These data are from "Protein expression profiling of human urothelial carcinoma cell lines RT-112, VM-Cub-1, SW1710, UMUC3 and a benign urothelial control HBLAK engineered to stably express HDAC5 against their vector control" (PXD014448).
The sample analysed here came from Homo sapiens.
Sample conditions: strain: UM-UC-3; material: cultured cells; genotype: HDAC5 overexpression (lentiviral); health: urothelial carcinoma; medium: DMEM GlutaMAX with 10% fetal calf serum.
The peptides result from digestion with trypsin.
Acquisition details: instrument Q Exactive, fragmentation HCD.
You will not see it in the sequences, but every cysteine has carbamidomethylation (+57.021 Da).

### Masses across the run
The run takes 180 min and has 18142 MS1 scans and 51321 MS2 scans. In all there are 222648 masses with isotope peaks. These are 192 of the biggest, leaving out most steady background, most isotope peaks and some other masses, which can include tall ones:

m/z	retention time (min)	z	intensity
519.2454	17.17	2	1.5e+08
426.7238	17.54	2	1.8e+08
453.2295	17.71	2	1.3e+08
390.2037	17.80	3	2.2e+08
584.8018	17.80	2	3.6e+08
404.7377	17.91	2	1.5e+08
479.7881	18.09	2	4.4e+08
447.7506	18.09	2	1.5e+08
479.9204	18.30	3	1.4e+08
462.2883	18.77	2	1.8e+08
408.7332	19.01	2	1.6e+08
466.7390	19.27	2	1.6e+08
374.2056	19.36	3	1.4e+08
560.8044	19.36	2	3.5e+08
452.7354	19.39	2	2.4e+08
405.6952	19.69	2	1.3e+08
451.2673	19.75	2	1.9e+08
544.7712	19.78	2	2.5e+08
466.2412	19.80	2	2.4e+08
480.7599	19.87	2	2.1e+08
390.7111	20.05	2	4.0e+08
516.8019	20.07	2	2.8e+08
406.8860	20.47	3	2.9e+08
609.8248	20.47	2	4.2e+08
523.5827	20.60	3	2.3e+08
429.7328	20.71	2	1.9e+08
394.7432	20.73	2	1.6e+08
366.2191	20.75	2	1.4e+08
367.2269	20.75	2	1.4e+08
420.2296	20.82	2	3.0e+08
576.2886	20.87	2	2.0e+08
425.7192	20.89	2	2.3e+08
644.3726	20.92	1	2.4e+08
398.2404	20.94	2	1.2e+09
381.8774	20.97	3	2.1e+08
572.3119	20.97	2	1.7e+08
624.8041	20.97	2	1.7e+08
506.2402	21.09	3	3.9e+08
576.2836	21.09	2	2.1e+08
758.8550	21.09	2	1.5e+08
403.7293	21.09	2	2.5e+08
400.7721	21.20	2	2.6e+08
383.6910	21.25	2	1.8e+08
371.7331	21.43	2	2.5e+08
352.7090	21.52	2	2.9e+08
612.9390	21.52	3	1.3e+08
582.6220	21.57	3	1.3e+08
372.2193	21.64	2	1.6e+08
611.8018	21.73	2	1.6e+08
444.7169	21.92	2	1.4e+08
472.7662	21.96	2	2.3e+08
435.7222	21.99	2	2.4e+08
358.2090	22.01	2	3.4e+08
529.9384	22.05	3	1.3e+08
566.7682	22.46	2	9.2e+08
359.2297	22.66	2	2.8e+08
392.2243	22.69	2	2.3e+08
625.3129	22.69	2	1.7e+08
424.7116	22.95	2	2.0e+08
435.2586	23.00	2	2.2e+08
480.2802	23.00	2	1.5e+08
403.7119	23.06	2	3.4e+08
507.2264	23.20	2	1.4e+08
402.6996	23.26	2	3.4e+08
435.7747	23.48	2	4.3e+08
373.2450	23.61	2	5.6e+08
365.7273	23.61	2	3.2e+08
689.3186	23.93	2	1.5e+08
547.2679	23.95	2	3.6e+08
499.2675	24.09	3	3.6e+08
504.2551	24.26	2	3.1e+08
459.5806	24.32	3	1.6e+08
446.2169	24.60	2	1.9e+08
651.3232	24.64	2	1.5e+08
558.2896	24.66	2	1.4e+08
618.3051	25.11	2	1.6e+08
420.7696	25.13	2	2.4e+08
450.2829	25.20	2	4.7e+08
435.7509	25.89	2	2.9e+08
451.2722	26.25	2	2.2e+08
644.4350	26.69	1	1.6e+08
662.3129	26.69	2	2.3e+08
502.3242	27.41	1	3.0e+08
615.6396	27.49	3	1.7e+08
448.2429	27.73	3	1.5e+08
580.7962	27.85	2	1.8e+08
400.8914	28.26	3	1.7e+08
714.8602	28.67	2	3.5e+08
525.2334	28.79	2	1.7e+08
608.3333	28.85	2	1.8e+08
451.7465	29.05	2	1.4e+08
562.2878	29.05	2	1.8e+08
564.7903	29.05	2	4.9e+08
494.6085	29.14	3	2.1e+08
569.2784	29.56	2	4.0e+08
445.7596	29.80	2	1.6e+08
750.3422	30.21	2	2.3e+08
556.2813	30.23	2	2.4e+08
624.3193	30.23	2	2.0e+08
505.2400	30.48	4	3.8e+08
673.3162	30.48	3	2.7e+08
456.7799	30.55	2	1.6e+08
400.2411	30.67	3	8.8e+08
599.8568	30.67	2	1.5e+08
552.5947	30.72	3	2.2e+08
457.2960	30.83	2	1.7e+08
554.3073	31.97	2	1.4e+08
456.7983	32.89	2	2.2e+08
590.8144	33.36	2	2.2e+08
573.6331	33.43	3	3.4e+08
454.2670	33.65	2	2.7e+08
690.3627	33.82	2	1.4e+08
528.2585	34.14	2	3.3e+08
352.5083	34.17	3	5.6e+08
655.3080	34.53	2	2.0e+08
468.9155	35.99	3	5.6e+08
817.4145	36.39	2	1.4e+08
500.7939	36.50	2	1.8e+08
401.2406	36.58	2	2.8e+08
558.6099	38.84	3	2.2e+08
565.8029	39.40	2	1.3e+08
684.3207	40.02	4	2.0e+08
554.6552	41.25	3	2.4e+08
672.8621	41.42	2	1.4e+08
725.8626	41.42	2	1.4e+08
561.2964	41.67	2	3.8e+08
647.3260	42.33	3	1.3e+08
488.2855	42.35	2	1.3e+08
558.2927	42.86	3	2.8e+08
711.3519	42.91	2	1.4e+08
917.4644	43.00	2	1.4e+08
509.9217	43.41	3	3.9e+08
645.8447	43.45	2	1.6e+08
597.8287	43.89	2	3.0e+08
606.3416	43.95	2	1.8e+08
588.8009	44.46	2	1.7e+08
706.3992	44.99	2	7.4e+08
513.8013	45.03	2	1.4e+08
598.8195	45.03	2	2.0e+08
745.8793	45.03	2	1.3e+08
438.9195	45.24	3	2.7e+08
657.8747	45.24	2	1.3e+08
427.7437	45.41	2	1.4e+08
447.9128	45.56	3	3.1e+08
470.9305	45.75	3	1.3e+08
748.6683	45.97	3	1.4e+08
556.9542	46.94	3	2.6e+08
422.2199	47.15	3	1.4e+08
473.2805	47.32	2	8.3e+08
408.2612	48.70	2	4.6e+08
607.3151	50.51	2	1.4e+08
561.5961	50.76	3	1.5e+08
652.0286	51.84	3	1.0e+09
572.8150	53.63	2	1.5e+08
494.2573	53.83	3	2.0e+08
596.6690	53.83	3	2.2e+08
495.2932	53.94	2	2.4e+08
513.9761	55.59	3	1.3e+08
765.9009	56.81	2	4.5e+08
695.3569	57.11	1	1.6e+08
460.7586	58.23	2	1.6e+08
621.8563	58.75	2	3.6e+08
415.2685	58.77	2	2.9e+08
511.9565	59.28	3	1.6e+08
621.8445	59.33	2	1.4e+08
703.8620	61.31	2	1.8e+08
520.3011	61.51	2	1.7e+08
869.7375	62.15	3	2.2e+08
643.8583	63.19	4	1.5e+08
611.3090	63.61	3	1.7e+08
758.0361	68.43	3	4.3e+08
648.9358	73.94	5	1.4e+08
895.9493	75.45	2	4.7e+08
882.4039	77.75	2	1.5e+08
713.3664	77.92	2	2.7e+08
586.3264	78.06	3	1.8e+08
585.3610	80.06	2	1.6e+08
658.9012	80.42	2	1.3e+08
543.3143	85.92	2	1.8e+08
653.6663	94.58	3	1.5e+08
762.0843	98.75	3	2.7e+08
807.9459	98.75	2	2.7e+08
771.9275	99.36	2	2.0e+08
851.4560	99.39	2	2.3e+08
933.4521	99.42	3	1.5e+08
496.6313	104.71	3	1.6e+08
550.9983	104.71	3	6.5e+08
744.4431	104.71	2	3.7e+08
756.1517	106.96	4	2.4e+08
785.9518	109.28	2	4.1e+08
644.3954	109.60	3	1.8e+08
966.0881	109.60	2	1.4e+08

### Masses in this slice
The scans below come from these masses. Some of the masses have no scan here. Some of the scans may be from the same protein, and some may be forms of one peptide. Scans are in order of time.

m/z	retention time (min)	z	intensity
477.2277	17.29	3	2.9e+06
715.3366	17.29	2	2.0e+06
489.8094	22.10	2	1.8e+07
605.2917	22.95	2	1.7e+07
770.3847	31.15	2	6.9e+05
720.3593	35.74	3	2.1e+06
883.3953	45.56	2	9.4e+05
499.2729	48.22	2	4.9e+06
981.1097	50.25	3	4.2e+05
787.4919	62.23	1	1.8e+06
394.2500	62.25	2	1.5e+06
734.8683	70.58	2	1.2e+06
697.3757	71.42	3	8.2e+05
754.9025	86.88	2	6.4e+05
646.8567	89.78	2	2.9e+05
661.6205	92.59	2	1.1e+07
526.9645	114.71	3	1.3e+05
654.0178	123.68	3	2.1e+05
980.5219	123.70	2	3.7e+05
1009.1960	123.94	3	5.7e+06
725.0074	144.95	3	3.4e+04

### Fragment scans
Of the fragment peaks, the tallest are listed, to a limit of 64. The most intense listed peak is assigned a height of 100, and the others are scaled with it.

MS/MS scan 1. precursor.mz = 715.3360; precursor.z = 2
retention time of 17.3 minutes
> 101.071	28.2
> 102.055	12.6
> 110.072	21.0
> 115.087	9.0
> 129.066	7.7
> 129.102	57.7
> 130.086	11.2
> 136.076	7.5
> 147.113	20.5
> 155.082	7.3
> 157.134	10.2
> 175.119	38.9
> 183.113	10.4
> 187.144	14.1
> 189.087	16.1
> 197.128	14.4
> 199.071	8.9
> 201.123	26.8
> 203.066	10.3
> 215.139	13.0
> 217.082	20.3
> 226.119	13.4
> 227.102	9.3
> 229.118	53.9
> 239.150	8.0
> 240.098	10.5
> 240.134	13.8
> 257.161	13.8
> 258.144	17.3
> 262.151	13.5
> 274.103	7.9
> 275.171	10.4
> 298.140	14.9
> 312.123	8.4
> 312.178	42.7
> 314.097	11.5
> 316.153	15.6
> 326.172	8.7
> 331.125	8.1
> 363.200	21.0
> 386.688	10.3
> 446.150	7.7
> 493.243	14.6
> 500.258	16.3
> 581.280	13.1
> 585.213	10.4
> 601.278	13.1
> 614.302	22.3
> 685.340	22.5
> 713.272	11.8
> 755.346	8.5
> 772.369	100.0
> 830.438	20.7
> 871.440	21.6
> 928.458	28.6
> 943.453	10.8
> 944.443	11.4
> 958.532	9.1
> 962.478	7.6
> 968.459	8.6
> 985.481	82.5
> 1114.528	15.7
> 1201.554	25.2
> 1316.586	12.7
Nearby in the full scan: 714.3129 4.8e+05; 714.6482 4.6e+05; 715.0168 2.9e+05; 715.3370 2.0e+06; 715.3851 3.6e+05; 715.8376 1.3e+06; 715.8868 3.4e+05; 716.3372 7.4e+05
Explained peaks:
175.119  y1 +R
262.151  y2 +S
363.200  y3 +T
500.258  y4 +H
614.302  y5 +N
685.340  y6 +A
772.369  y7 +S
386.688  y7^2
871.440  y8 +V
928.458  y9 +G
985.481  y10 +G
493.243  y10^2
1114.528  y11 +E
1201.554  y12 +S
601.278  y12^2
1316.586  y13 +D
229.118  b2 +ID
316.153  b3 +S
755.346  y7-17
968.459  y10-17
298.140  b3-18
201.123  a2
189.087  internal TS
199.071  internal SE-18
203.066  internal DS
217.082  internal SE
240.134  internal VSA-18
258.144  internal VSA
274.103  internal SEG
331.125  internal SEGG
102.055  immonium E
110.072  immonium H
Matches:
1. IDSEGGVSANHTSR, high, 99%

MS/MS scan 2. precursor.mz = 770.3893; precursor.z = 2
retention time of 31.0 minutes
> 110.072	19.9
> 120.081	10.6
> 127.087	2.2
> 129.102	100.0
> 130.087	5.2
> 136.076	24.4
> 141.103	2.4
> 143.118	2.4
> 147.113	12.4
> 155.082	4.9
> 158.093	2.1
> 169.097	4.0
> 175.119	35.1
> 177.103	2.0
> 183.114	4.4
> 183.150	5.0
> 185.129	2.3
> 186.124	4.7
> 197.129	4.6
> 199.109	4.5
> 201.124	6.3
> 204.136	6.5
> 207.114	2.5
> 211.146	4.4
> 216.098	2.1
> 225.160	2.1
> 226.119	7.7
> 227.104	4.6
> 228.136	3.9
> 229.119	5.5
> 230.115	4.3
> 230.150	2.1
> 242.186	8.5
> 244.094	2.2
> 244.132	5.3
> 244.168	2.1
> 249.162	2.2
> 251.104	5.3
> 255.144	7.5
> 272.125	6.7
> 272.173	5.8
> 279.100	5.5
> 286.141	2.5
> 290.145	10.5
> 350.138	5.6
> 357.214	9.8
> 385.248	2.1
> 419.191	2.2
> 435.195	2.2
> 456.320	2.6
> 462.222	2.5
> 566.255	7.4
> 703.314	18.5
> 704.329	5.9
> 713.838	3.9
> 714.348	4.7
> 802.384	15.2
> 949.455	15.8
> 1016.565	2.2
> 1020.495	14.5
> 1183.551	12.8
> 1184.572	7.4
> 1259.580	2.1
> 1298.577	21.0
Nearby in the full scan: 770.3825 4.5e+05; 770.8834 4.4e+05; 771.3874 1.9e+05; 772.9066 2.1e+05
Explained peaks:
175.119  y1 +R
290.145  y2 +D
419.191  y3 +E
566.255  y4 +F
703.314  y5 +H
802.384  y6 +V
949.455  y7 +F
1020.495  y8 +A
1183.551  y9 +Y
1298.577  y10 +D
713.838  y11^2 +K
242.186  b2 +LK
357.214  b3 +D
158.093  y1-17
225.160  b2-17
110.072  immonium H
120.081  immonium F
136.076  immonium Y
Matches:
1. LKDYAFVHFEDR, fairly high, 90%

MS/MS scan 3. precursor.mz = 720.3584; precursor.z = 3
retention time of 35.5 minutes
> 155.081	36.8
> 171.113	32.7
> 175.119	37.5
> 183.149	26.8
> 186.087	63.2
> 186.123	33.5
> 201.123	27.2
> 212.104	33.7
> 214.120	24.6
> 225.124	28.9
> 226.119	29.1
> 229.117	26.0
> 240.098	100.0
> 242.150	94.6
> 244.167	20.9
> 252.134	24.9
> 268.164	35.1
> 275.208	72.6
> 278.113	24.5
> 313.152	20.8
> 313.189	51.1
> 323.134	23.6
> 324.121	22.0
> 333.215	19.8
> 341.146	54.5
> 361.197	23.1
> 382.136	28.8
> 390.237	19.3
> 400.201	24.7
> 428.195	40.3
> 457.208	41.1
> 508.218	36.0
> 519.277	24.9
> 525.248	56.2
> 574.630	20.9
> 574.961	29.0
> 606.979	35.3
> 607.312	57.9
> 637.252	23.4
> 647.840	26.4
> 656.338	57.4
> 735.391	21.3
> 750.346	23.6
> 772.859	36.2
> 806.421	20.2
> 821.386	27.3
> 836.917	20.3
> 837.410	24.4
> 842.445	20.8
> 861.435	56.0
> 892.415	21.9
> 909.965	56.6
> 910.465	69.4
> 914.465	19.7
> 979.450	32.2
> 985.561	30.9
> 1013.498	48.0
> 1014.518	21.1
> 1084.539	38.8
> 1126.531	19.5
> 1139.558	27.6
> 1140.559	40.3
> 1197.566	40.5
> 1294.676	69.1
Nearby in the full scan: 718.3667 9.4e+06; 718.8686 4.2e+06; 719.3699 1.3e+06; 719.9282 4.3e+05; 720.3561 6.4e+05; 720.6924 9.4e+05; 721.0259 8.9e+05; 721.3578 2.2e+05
Explained peaks:
275.208  y2 +KK
390.237  y3 +D
519.277  y4 +E
656.338  y5 +H
842.445  y7 +SV
1013.498  y9 +GN
1084.539  y10 +A
1294.676  y12 +PL
647.840  y12^2
861.435  y16^2
909.965  y17^2 +P
606.979  y17^3
240.098  b2 +(-17.03)-QQ
341.146  b3 +T
323.134  b3-18
324.121  b3-17
212.104  a2
313.152  a3
242.150  internal LAG
252.134  internal PPG
268.164  internal PGL
382.136  internal HED
428.195  internal PGLC
525.248  internal PPGLC
607.312  y17^3 13C
910.465  y17^2 13C
Matches:
1. (-17.03)-QQTPPGLCPLAGNSVHEDKK, high, 99%

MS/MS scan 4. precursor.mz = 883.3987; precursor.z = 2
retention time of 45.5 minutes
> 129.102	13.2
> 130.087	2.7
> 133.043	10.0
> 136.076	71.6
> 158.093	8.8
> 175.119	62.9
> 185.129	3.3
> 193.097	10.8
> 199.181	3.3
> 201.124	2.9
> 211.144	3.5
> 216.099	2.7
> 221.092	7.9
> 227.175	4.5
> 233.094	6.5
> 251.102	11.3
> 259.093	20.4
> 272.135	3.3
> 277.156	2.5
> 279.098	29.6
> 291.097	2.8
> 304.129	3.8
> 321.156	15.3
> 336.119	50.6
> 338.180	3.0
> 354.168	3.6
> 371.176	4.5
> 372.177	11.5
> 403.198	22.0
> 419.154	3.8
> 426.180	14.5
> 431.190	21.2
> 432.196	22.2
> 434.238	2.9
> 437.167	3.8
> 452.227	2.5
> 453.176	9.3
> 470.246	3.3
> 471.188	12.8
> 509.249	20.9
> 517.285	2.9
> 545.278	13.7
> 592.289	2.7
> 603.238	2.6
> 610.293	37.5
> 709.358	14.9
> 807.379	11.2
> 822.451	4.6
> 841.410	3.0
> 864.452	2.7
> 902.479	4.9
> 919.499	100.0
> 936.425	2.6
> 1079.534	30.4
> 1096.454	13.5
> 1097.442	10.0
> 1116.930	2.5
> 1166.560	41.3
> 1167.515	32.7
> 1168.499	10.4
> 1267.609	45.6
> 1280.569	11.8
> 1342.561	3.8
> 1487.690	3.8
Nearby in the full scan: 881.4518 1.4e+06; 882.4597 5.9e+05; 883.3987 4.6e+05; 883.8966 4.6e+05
Explained peaks:
175.119  y1 +R
452.227  y3 +YN
509.249  y4 +G
610.293  y5 +T
709.358  y6 +V
822.451  y7 +L
919.499  y8 +P
1079.534  y9 +C
1166.560  y10 +S
1267.609  y11 +T
1487.690  y13 +GY
279.098  b2 +YD
336.119  b3 +G
158.093  y1-17
272.135  y2-17
592.289  y5-18
902.479  y8-17
251.102  a2
193.097  internal GY-28
201.124  internal VT
211.144  internal PL
221.092  internal GY
371.176  internal CPL
437.167  internal DGYT
470.246  internal CPLV
133.043  immonium C(cam)
136.076  immonium Y
Matches:
1. YDGYTSCPLVTGYNR, high, 99%

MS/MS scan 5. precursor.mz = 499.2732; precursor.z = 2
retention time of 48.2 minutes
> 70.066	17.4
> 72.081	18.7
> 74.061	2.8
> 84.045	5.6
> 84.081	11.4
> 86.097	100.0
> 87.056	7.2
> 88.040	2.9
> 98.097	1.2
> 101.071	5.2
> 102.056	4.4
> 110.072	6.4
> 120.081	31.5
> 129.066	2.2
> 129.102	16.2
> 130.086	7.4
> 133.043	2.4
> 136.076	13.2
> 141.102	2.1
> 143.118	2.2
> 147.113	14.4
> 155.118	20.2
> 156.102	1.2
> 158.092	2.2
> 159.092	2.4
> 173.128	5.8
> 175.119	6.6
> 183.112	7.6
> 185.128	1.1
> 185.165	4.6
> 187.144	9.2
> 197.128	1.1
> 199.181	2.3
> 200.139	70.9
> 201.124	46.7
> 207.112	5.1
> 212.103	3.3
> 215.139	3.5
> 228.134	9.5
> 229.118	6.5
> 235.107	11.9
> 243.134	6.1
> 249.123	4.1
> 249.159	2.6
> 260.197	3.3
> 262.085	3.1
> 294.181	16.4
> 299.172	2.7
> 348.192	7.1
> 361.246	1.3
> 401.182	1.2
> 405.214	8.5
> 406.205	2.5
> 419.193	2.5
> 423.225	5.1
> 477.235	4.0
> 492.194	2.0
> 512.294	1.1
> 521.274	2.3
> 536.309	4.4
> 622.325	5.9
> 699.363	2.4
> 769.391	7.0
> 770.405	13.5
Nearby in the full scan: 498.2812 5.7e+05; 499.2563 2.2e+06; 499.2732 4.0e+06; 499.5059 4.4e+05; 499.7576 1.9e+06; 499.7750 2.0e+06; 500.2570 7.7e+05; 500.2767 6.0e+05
Explained peaks: nothing assigned
Matches: no reliable match

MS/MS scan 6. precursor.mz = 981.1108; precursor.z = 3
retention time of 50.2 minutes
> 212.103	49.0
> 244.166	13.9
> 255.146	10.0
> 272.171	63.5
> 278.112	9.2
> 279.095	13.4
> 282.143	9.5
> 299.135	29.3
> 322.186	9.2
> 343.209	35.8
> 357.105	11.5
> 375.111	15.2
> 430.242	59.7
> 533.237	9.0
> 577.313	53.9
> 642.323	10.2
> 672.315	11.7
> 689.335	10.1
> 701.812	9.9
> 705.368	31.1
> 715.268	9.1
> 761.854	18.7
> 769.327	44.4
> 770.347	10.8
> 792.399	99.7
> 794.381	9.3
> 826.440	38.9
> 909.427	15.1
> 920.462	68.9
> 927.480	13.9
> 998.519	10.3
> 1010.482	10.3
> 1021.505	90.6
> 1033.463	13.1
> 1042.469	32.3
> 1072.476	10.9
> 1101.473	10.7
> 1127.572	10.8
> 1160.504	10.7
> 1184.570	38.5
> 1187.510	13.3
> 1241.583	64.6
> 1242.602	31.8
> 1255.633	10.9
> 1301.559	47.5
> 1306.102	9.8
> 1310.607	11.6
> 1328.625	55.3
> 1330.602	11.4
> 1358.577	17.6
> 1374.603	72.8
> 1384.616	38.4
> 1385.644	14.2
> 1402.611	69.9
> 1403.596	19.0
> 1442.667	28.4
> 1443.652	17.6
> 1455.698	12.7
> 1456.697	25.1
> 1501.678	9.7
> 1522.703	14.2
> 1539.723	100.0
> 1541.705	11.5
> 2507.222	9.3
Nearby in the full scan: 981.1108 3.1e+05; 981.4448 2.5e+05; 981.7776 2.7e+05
Explained peaks:
272.171  y2 +PR
343.209  y3 +A
430.242  y4 +S
577.313  y5 +F
705.368  y6 +Q
792.399  y7 +S
920.462  y8 +Q
1021.505  y9 +T
1184.570  y10 +Y
1241.583  y11 +G
1328.625  y12 +S
1442.667  y13 +N
1539.723  y14 +P
278.112  b3 +GGY
769.327  b7
1187.510  b11
1301.559  b12 +N
1402.611  b13 +T
701.812  b13^2
255.146  y2-17
1310.607  y12-18
1522.703  y14-17
761.854  y14-17^2
1374.603  a13
212.103  internal PN
279.095  internal YD
299.135  internal PNS
533.237  internal PSFSN
Matches:
1. GGYDGYRPSFSNTPNSGYTQSQFSAPR, high, 99%

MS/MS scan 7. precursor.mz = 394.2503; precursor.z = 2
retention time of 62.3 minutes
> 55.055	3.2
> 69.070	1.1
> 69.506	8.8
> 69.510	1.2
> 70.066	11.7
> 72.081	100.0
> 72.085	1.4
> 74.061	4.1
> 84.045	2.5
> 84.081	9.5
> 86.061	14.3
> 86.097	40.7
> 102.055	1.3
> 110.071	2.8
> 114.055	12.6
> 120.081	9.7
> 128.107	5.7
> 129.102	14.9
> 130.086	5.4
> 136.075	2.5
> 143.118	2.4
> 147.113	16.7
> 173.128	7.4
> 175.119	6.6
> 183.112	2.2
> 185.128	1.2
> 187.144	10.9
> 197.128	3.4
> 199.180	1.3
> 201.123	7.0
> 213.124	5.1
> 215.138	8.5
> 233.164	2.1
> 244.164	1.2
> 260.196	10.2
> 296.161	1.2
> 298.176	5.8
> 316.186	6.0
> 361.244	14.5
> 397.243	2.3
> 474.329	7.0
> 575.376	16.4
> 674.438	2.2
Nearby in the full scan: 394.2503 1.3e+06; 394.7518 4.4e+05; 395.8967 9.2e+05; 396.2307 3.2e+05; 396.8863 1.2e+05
Explained peaks:
147.113  y1 +K
260.196  y2 +L
361.244  y3 +T
474.329  y4 +I
575.376  y5 +T
674.438  y6 +V
114.055  b1 +(+42.01)-A
213.124  b2 +V
129.102  y1-18
130.086  y1-17
296.161  b3-18
86.061  a1
185.128  a2
173.128  internal VT-28
183.112  internal VT-18
187.144  internal TI-28
197.128  internal TI-18
201.123  internal VT
215.138  internal TI
298.176  internal TIT-18
316.186  internal TIT
72.081  immonium V
74.061  immonium T
84.081  immonium K-17
86.097  immonium L/I
Matches:
1. (+42.01)-AVTITLK, high, 99%

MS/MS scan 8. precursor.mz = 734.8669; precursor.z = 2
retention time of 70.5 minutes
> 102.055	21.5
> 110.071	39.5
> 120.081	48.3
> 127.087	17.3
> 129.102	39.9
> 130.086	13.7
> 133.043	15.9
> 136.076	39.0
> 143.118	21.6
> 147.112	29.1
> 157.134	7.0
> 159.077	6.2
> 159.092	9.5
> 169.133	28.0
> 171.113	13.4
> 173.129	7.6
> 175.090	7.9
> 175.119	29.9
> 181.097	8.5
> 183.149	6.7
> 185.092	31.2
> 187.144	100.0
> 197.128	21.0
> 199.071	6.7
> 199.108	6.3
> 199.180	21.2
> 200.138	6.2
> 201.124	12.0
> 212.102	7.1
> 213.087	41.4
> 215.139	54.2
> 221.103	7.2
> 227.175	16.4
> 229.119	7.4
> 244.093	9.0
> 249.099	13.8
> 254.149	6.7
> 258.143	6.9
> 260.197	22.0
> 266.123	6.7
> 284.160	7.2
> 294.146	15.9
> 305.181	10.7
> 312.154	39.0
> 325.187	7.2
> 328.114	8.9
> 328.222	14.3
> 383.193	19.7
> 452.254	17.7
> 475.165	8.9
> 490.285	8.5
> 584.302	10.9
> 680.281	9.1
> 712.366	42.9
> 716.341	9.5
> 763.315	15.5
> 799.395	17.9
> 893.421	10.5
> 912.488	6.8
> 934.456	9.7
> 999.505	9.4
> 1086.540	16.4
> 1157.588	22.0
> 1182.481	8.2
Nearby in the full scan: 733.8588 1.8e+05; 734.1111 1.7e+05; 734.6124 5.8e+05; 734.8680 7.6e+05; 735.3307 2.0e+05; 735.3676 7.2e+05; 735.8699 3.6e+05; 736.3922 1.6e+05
Explained peaks:
147.112  y1 +K
305.181  y3 +GT
452.254  y4 +F
712.366  y6 +PY
799.395  y7 +S
912.488  y8 +L
999.505  y9 +S
1086.540  y10 +S
1157.588  y11 +A
213.087  b2 +DP
312.154  b3 +V
383.193  b4 +A
129.102  y1-18
130.086  y1-17
294.146  b3-18
185.092  a2
284.160  a3
258.143  internal VAS
120.081  immonium F
136.076  immonium Y
Matches:
1. DPVASSLSPYFGTK, high, 99%

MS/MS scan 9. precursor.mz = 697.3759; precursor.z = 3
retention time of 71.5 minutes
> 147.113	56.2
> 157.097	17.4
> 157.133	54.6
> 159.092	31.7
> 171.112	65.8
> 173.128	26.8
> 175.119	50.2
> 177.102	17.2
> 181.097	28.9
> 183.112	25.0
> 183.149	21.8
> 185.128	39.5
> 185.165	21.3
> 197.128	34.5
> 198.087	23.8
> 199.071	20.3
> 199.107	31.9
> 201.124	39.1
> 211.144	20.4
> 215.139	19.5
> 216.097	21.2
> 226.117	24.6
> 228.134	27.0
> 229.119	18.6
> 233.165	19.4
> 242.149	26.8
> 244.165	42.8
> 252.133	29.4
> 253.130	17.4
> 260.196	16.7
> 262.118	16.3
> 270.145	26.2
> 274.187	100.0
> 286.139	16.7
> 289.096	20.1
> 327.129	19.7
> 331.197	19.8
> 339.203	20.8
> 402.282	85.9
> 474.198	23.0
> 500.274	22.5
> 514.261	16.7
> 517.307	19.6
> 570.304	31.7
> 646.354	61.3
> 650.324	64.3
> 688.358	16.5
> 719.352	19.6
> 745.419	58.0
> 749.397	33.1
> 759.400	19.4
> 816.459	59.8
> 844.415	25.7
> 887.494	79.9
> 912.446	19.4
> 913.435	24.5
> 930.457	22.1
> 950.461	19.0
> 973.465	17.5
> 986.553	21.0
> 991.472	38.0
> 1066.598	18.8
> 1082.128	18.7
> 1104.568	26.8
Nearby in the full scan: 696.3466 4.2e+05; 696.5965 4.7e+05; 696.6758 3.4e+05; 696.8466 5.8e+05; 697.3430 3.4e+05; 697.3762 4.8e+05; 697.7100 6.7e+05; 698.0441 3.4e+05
Explained peaks:
147.113  y1 +K
402.282  y3 +VR
517.307  y4 +D
646.354  y5 +E
745.419  y6 +V
816.459  y7 +A
887.494  y8 +A
986.553  y9 +V
991.472  b8
1104.568  b9 +L
199.071  b2-18
327.129  b3-18
474.198  b4-18
844.415  b7-18
973.465  b8-18
242.149  internal VAA
500.274  internal LKEE
Matches:
1. ESQFLKEELVAAVEDVRK, high, 99%

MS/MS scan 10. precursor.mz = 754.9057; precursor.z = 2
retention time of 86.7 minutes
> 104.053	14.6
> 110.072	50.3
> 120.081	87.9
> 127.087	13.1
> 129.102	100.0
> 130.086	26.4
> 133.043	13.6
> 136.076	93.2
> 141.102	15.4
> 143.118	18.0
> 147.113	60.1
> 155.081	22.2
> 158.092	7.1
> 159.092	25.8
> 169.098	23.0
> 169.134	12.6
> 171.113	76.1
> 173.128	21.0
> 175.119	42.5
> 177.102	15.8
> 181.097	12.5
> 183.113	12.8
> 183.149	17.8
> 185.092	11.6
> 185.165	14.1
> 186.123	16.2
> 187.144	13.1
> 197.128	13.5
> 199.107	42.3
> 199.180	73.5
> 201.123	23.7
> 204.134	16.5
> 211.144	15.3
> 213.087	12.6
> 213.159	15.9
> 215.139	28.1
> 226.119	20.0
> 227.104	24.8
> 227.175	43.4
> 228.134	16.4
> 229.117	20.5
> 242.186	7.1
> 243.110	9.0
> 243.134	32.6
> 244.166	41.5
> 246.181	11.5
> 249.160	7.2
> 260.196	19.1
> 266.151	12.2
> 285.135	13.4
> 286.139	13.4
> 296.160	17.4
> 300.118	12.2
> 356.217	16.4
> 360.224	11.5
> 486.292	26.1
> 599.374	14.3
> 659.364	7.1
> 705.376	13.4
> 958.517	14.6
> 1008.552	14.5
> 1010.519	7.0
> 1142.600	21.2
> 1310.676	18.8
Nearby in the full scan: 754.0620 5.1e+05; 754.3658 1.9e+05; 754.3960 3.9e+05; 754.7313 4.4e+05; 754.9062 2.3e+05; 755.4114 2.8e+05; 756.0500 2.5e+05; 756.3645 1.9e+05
Explained peaks:
147.113  y1 +K
260.196  y2 +L
486.292  y4 +PE
599.374  y5 +L
958.517  y8 +PFD
1142.600  y10 +PS
199.107  b2 +TP
296.160  b3 +P
129.102  y1-18
130.086  y1-17
242.186  y2-18
181.097  b2-18
171.113  a2
266.151  internal PPA
120.081  immonium F
Matches:
1. TPPAPSPFDLPELK, high, 99%

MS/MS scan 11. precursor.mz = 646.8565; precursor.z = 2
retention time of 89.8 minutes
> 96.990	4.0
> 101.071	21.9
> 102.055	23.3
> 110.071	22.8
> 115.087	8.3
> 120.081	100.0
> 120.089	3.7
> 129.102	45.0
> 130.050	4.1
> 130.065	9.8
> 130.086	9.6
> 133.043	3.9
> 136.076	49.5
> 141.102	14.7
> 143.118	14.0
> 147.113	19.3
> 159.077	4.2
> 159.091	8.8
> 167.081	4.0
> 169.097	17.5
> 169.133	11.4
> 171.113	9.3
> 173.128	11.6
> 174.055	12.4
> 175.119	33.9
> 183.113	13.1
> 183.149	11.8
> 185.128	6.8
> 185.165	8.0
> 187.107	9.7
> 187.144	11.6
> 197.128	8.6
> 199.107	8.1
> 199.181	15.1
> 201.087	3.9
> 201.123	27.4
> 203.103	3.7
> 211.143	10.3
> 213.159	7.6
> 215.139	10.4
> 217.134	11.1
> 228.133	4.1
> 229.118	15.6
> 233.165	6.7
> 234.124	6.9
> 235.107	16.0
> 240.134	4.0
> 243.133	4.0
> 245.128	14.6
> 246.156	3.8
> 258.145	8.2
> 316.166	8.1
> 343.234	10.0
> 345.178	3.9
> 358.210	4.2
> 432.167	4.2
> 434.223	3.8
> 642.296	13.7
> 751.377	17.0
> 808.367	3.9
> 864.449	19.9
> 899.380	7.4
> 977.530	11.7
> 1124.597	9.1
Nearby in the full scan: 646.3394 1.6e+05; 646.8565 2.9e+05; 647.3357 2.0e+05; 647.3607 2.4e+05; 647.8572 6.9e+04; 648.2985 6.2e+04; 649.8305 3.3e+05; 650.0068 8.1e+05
Explained peaks:
175.119  y1 +R
751.377  y6
864.449  y7 +L
977.530  y8 +L
1124.597  y9 +F
169.097  b2 +AP
316.166  b3 +F
141.102  a2
358.210  internal PFL
102.055  immonium E
120.081  immonium F
Matches:
1. APFLLNFSVER, high, 99%

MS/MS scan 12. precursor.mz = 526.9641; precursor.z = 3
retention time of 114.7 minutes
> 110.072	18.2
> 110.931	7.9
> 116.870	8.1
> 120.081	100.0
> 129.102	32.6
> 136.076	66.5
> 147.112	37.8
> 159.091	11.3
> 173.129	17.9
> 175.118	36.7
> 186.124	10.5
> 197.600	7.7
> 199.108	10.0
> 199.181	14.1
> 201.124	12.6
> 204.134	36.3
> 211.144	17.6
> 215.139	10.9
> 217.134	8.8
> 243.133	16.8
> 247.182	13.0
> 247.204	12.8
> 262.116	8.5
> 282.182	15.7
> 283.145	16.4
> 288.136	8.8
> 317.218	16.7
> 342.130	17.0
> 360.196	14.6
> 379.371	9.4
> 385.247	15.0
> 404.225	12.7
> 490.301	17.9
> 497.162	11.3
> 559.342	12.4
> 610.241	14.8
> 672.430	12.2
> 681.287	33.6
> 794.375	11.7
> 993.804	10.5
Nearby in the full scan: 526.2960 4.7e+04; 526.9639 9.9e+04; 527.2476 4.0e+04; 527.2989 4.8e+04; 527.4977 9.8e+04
Explained peaks:
147.112  y1 +K
204.134  y2 +G
317.218  y3 +L
559.342  y5 +EL
672.430  y6 +I
497.162  b4
610.241  b5 +I
681.287  b6 +A
794.375  b7 +L
129.102  y1-18
186.124  y2-18
110.072  immonium H
Matches:
1. DEDHIALIIELLGK, high, 99%

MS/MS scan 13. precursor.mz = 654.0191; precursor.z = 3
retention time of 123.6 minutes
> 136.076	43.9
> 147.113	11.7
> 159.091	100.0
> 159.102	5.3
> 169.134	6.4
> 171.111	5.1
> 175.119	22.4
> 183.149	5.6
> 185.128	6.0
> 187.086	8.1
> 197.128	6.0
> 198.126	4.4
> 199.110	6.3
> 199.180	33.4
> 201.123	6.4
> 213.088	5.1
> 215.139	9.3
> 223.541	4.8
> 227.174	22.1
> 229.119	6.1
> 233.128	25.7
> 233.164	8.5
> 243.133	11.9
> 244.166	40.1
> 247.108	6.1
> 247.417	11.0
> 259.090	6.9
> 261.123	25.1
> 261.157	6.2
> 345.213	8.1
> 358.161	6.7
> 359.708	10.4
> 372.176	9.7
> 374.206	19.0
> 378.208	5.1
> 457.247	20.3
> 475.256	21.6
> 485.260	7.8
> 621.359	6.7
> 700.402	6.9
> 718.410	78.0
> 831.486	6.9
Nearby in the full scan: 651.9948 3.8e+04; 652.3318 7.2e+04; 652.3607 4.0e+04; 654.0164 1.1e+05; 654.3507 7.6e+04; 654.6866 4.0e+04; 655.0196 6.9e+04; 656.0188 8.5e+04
Explained peaks:
147.113  y1 +K
244.166  y2 +P
345.213  y3 +T
621.359  y5 +YL
718.410  y6 +P
359.708  y6^2
831.486  y7 +L
227.174  b2 +LL
485.260  b4 +EE
700.402  y6-18
199.180  a2
171.111  internal TP-28
197.128  internal LT-18
199.110  internal TP
215.139  internal LT
233.128  internal PY-28
243.133  internal LE
259.090  internal EE
261.123  internal PY
358.161  internal LED
372.176  internal LEE
374.206  internal LPY
475.256  internal PYLT
136.076  immonium Y
159.091  immonium W
Matches:
1. LLEELEDTWLPYLTPK, high, 99%

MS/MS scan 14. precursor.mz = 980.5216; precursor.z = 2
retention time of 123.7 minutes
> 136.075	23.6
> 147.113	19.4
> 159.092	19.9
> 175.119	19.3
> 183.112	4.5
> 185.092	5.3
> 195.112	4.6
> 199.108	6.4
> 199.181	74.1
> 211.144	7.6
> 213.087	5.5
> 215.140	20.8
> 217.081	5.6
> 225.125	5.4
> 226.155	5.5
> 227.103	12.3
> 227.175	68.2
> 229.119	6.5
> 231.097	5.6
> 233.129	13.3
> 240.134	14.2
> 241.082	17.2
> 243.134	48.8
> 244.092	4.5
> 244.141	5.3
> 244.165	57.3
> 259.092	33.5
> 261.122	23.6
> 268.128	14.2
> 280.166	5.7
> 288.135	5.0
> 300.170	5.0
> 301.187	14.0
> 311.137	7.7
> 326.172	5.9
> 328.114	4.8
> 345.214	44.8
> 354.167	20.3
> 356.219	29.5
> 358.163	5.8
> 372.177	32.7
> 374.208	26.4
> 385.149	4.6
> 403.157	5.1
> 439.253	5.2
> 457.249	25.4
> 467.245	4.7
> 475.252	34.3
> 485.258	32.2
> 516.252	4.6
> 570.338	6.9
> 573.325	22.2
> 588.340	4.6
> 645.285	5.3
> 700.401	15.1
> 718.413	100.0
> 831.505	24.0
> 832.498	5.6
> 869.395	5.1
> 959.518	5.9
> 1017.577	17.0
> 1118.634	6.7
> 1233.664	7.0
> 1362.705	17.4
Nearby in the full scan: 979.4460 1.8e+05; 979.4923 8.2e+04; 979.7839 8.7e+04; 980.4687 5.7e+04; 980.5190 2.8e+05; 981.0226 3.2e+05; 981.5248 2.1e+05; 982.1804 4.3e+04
Same neutral mass as scan 13, in a different charge state and at about the same time. Shared peaks include that scan's b2, b4, y1, y2, y3, y6 and y7.
Explained peaks:
147.113  y1 +K
244.165  y2 +P
345.214  y3 +T
718.413  y6 +PYL
831.505  y7 +L
1017.577  y8 +W
1118.634  y9 +T
1233.664  y10 +D
1362.705  y11 +E
227.175  b2 +LL
356.219  b3 +E
485.258  b4 +E
226.155  y2-18
700.401  y6-18
467.245  b4-18
199.181  a2
199.108  internal TP
211.144  internal LP
215.140  internal LT
217.081  internal DT
225.125  internal LE-18
231.097  internal EE-28
233.129  internal PY-28
241.082  internal EE-18
243.134  internal LE
259.092  internal EE
261.122  internal PY
288.135  internal TW
300.170  internal WL
354.167  internal LEE-18
358.163  internal LED
372.177  internal LEE
374.208  internal LPY
475.252  internal PYLT
136.075  immonium Y
159.092  immonium W
Matches:
1. LLEELEDTWLPYLTPK, high, 99%

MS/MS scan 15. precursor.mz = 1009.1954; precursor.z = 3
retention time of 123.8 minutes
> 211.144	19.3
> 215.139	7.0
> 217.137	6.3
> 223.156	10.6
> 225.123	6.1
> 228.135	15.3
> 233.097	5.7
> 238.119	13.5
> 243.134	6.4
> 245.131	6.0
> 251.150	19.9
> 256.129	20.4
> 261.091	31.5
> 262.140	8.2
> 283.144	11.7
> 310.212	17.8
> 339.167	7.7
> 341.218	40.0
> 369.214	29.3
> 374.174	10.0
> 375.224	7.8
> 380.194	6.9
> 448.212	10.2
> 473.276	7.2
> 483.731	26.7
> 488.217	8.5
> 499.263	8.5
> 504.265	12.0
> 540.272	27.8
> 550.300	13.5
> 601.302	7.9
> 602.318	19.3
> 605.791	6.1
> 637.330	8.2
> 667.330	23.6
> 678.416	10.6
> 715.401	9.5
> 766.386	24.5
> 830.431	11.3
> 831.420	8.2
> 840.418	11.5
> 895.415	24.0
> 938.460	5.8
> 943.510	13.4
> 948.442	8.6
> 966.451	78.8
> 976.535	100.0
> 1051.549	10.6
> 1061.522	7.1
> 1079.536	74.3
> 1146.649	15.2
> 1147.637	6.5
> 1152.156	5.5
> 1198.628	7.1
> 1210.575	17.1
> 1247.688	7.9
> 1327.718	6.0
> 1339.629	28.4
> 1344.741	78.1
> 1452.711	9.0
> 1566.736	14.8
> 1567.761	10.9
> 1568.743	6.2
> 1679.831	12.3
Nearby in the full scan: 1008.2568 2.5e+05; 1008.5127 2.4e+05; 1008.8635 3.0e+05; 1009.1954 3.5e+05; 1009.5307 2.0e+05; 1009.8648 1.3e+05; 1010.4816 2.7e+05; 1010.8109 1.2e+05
Explained peaks:
262.140  y2 +DK
375.224  y3 +L
504.265  y4 +E
667.330  y5 +Y
976.535  y8 +PIV
1146.649  y10 +GI
1247.688  y11 +T
1344.741  y12 +P
1327.718  y12-17
238.119  internal PTG-18
256.129  internal PTG
310.212  internal PIV
341.218  internal LNL
369.214  internal LPTG
473.276  internal PIVY
602.318  internal PIVYE
715.401  internal PIVYEL
Matches:
1. HVEGLSEEAIM(+15.99)ELNLPTGIPIVYELDK, fairly high, 90%

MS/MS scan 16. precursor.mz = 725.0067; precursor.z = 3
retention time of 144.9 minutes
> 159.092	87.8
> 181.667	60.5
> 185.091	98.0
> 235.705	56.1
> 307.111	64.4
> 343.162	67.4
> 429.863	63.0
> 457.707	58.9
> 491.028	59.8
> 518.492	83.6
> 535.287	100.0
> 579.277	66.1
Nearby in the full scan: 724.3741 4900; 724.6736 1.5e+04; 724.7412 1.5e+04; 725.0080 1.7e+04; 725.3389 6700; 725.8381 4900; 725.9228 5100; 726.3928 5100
Explained peaks: nothing assigned
Matches: unidentified

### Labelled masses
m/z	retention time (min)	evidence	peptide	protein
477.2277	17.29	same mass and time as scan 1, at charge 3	IDSEGGVSANHTSR	HSD17B4
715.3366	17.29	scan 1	IDSEGGVSANHTSR	HSD17B4
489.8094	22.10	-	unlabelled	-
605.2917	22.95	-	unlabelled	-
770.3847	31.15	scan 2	LKDYAFVHFEDR	HNRNPR
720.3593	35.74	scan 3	(-17.03)-QQTPPGLCPLAGNSVHEDKK	REXO2
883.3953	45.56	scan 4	YDGYTSCPLVTGYNR	SQOR
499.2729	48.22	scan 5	unlabelled	-
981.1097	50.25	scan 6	GGYDGYRPSFSNTPNSGYTQSQFSAPR	CAPRIN1
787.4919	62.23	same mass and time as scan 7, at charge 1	(+42.01)-AVTITLK	RAD23A
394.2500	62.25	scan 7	(+42.01)-AVTITLK	RAD23A
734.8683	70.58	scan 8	DPVASSLSPYFGTK	MINPP1
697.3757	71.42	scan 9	ESQFLKEELVAAVEDVRK	CTNNA1
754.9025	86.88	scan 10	TPPAPSPFDLPELK	KIF4A
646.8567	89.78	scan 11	APFLLNFSVER	MTERF3
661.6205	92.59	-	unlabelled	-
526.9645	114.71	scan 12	DEDHIALIIELLGK	SRPK1
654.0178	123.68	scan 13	LLEELEDTWLPYLTPK	FTO
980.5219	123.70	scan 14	LLEELEDTWLPYLTPK	FTO
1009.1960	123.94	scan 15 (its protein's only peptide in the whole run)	HVEGLSEEAIM(+15.99)ELNLPTGIPIVYELDK	PGAM4 (rests on one peptide)
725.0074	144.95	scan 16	unlabelled	-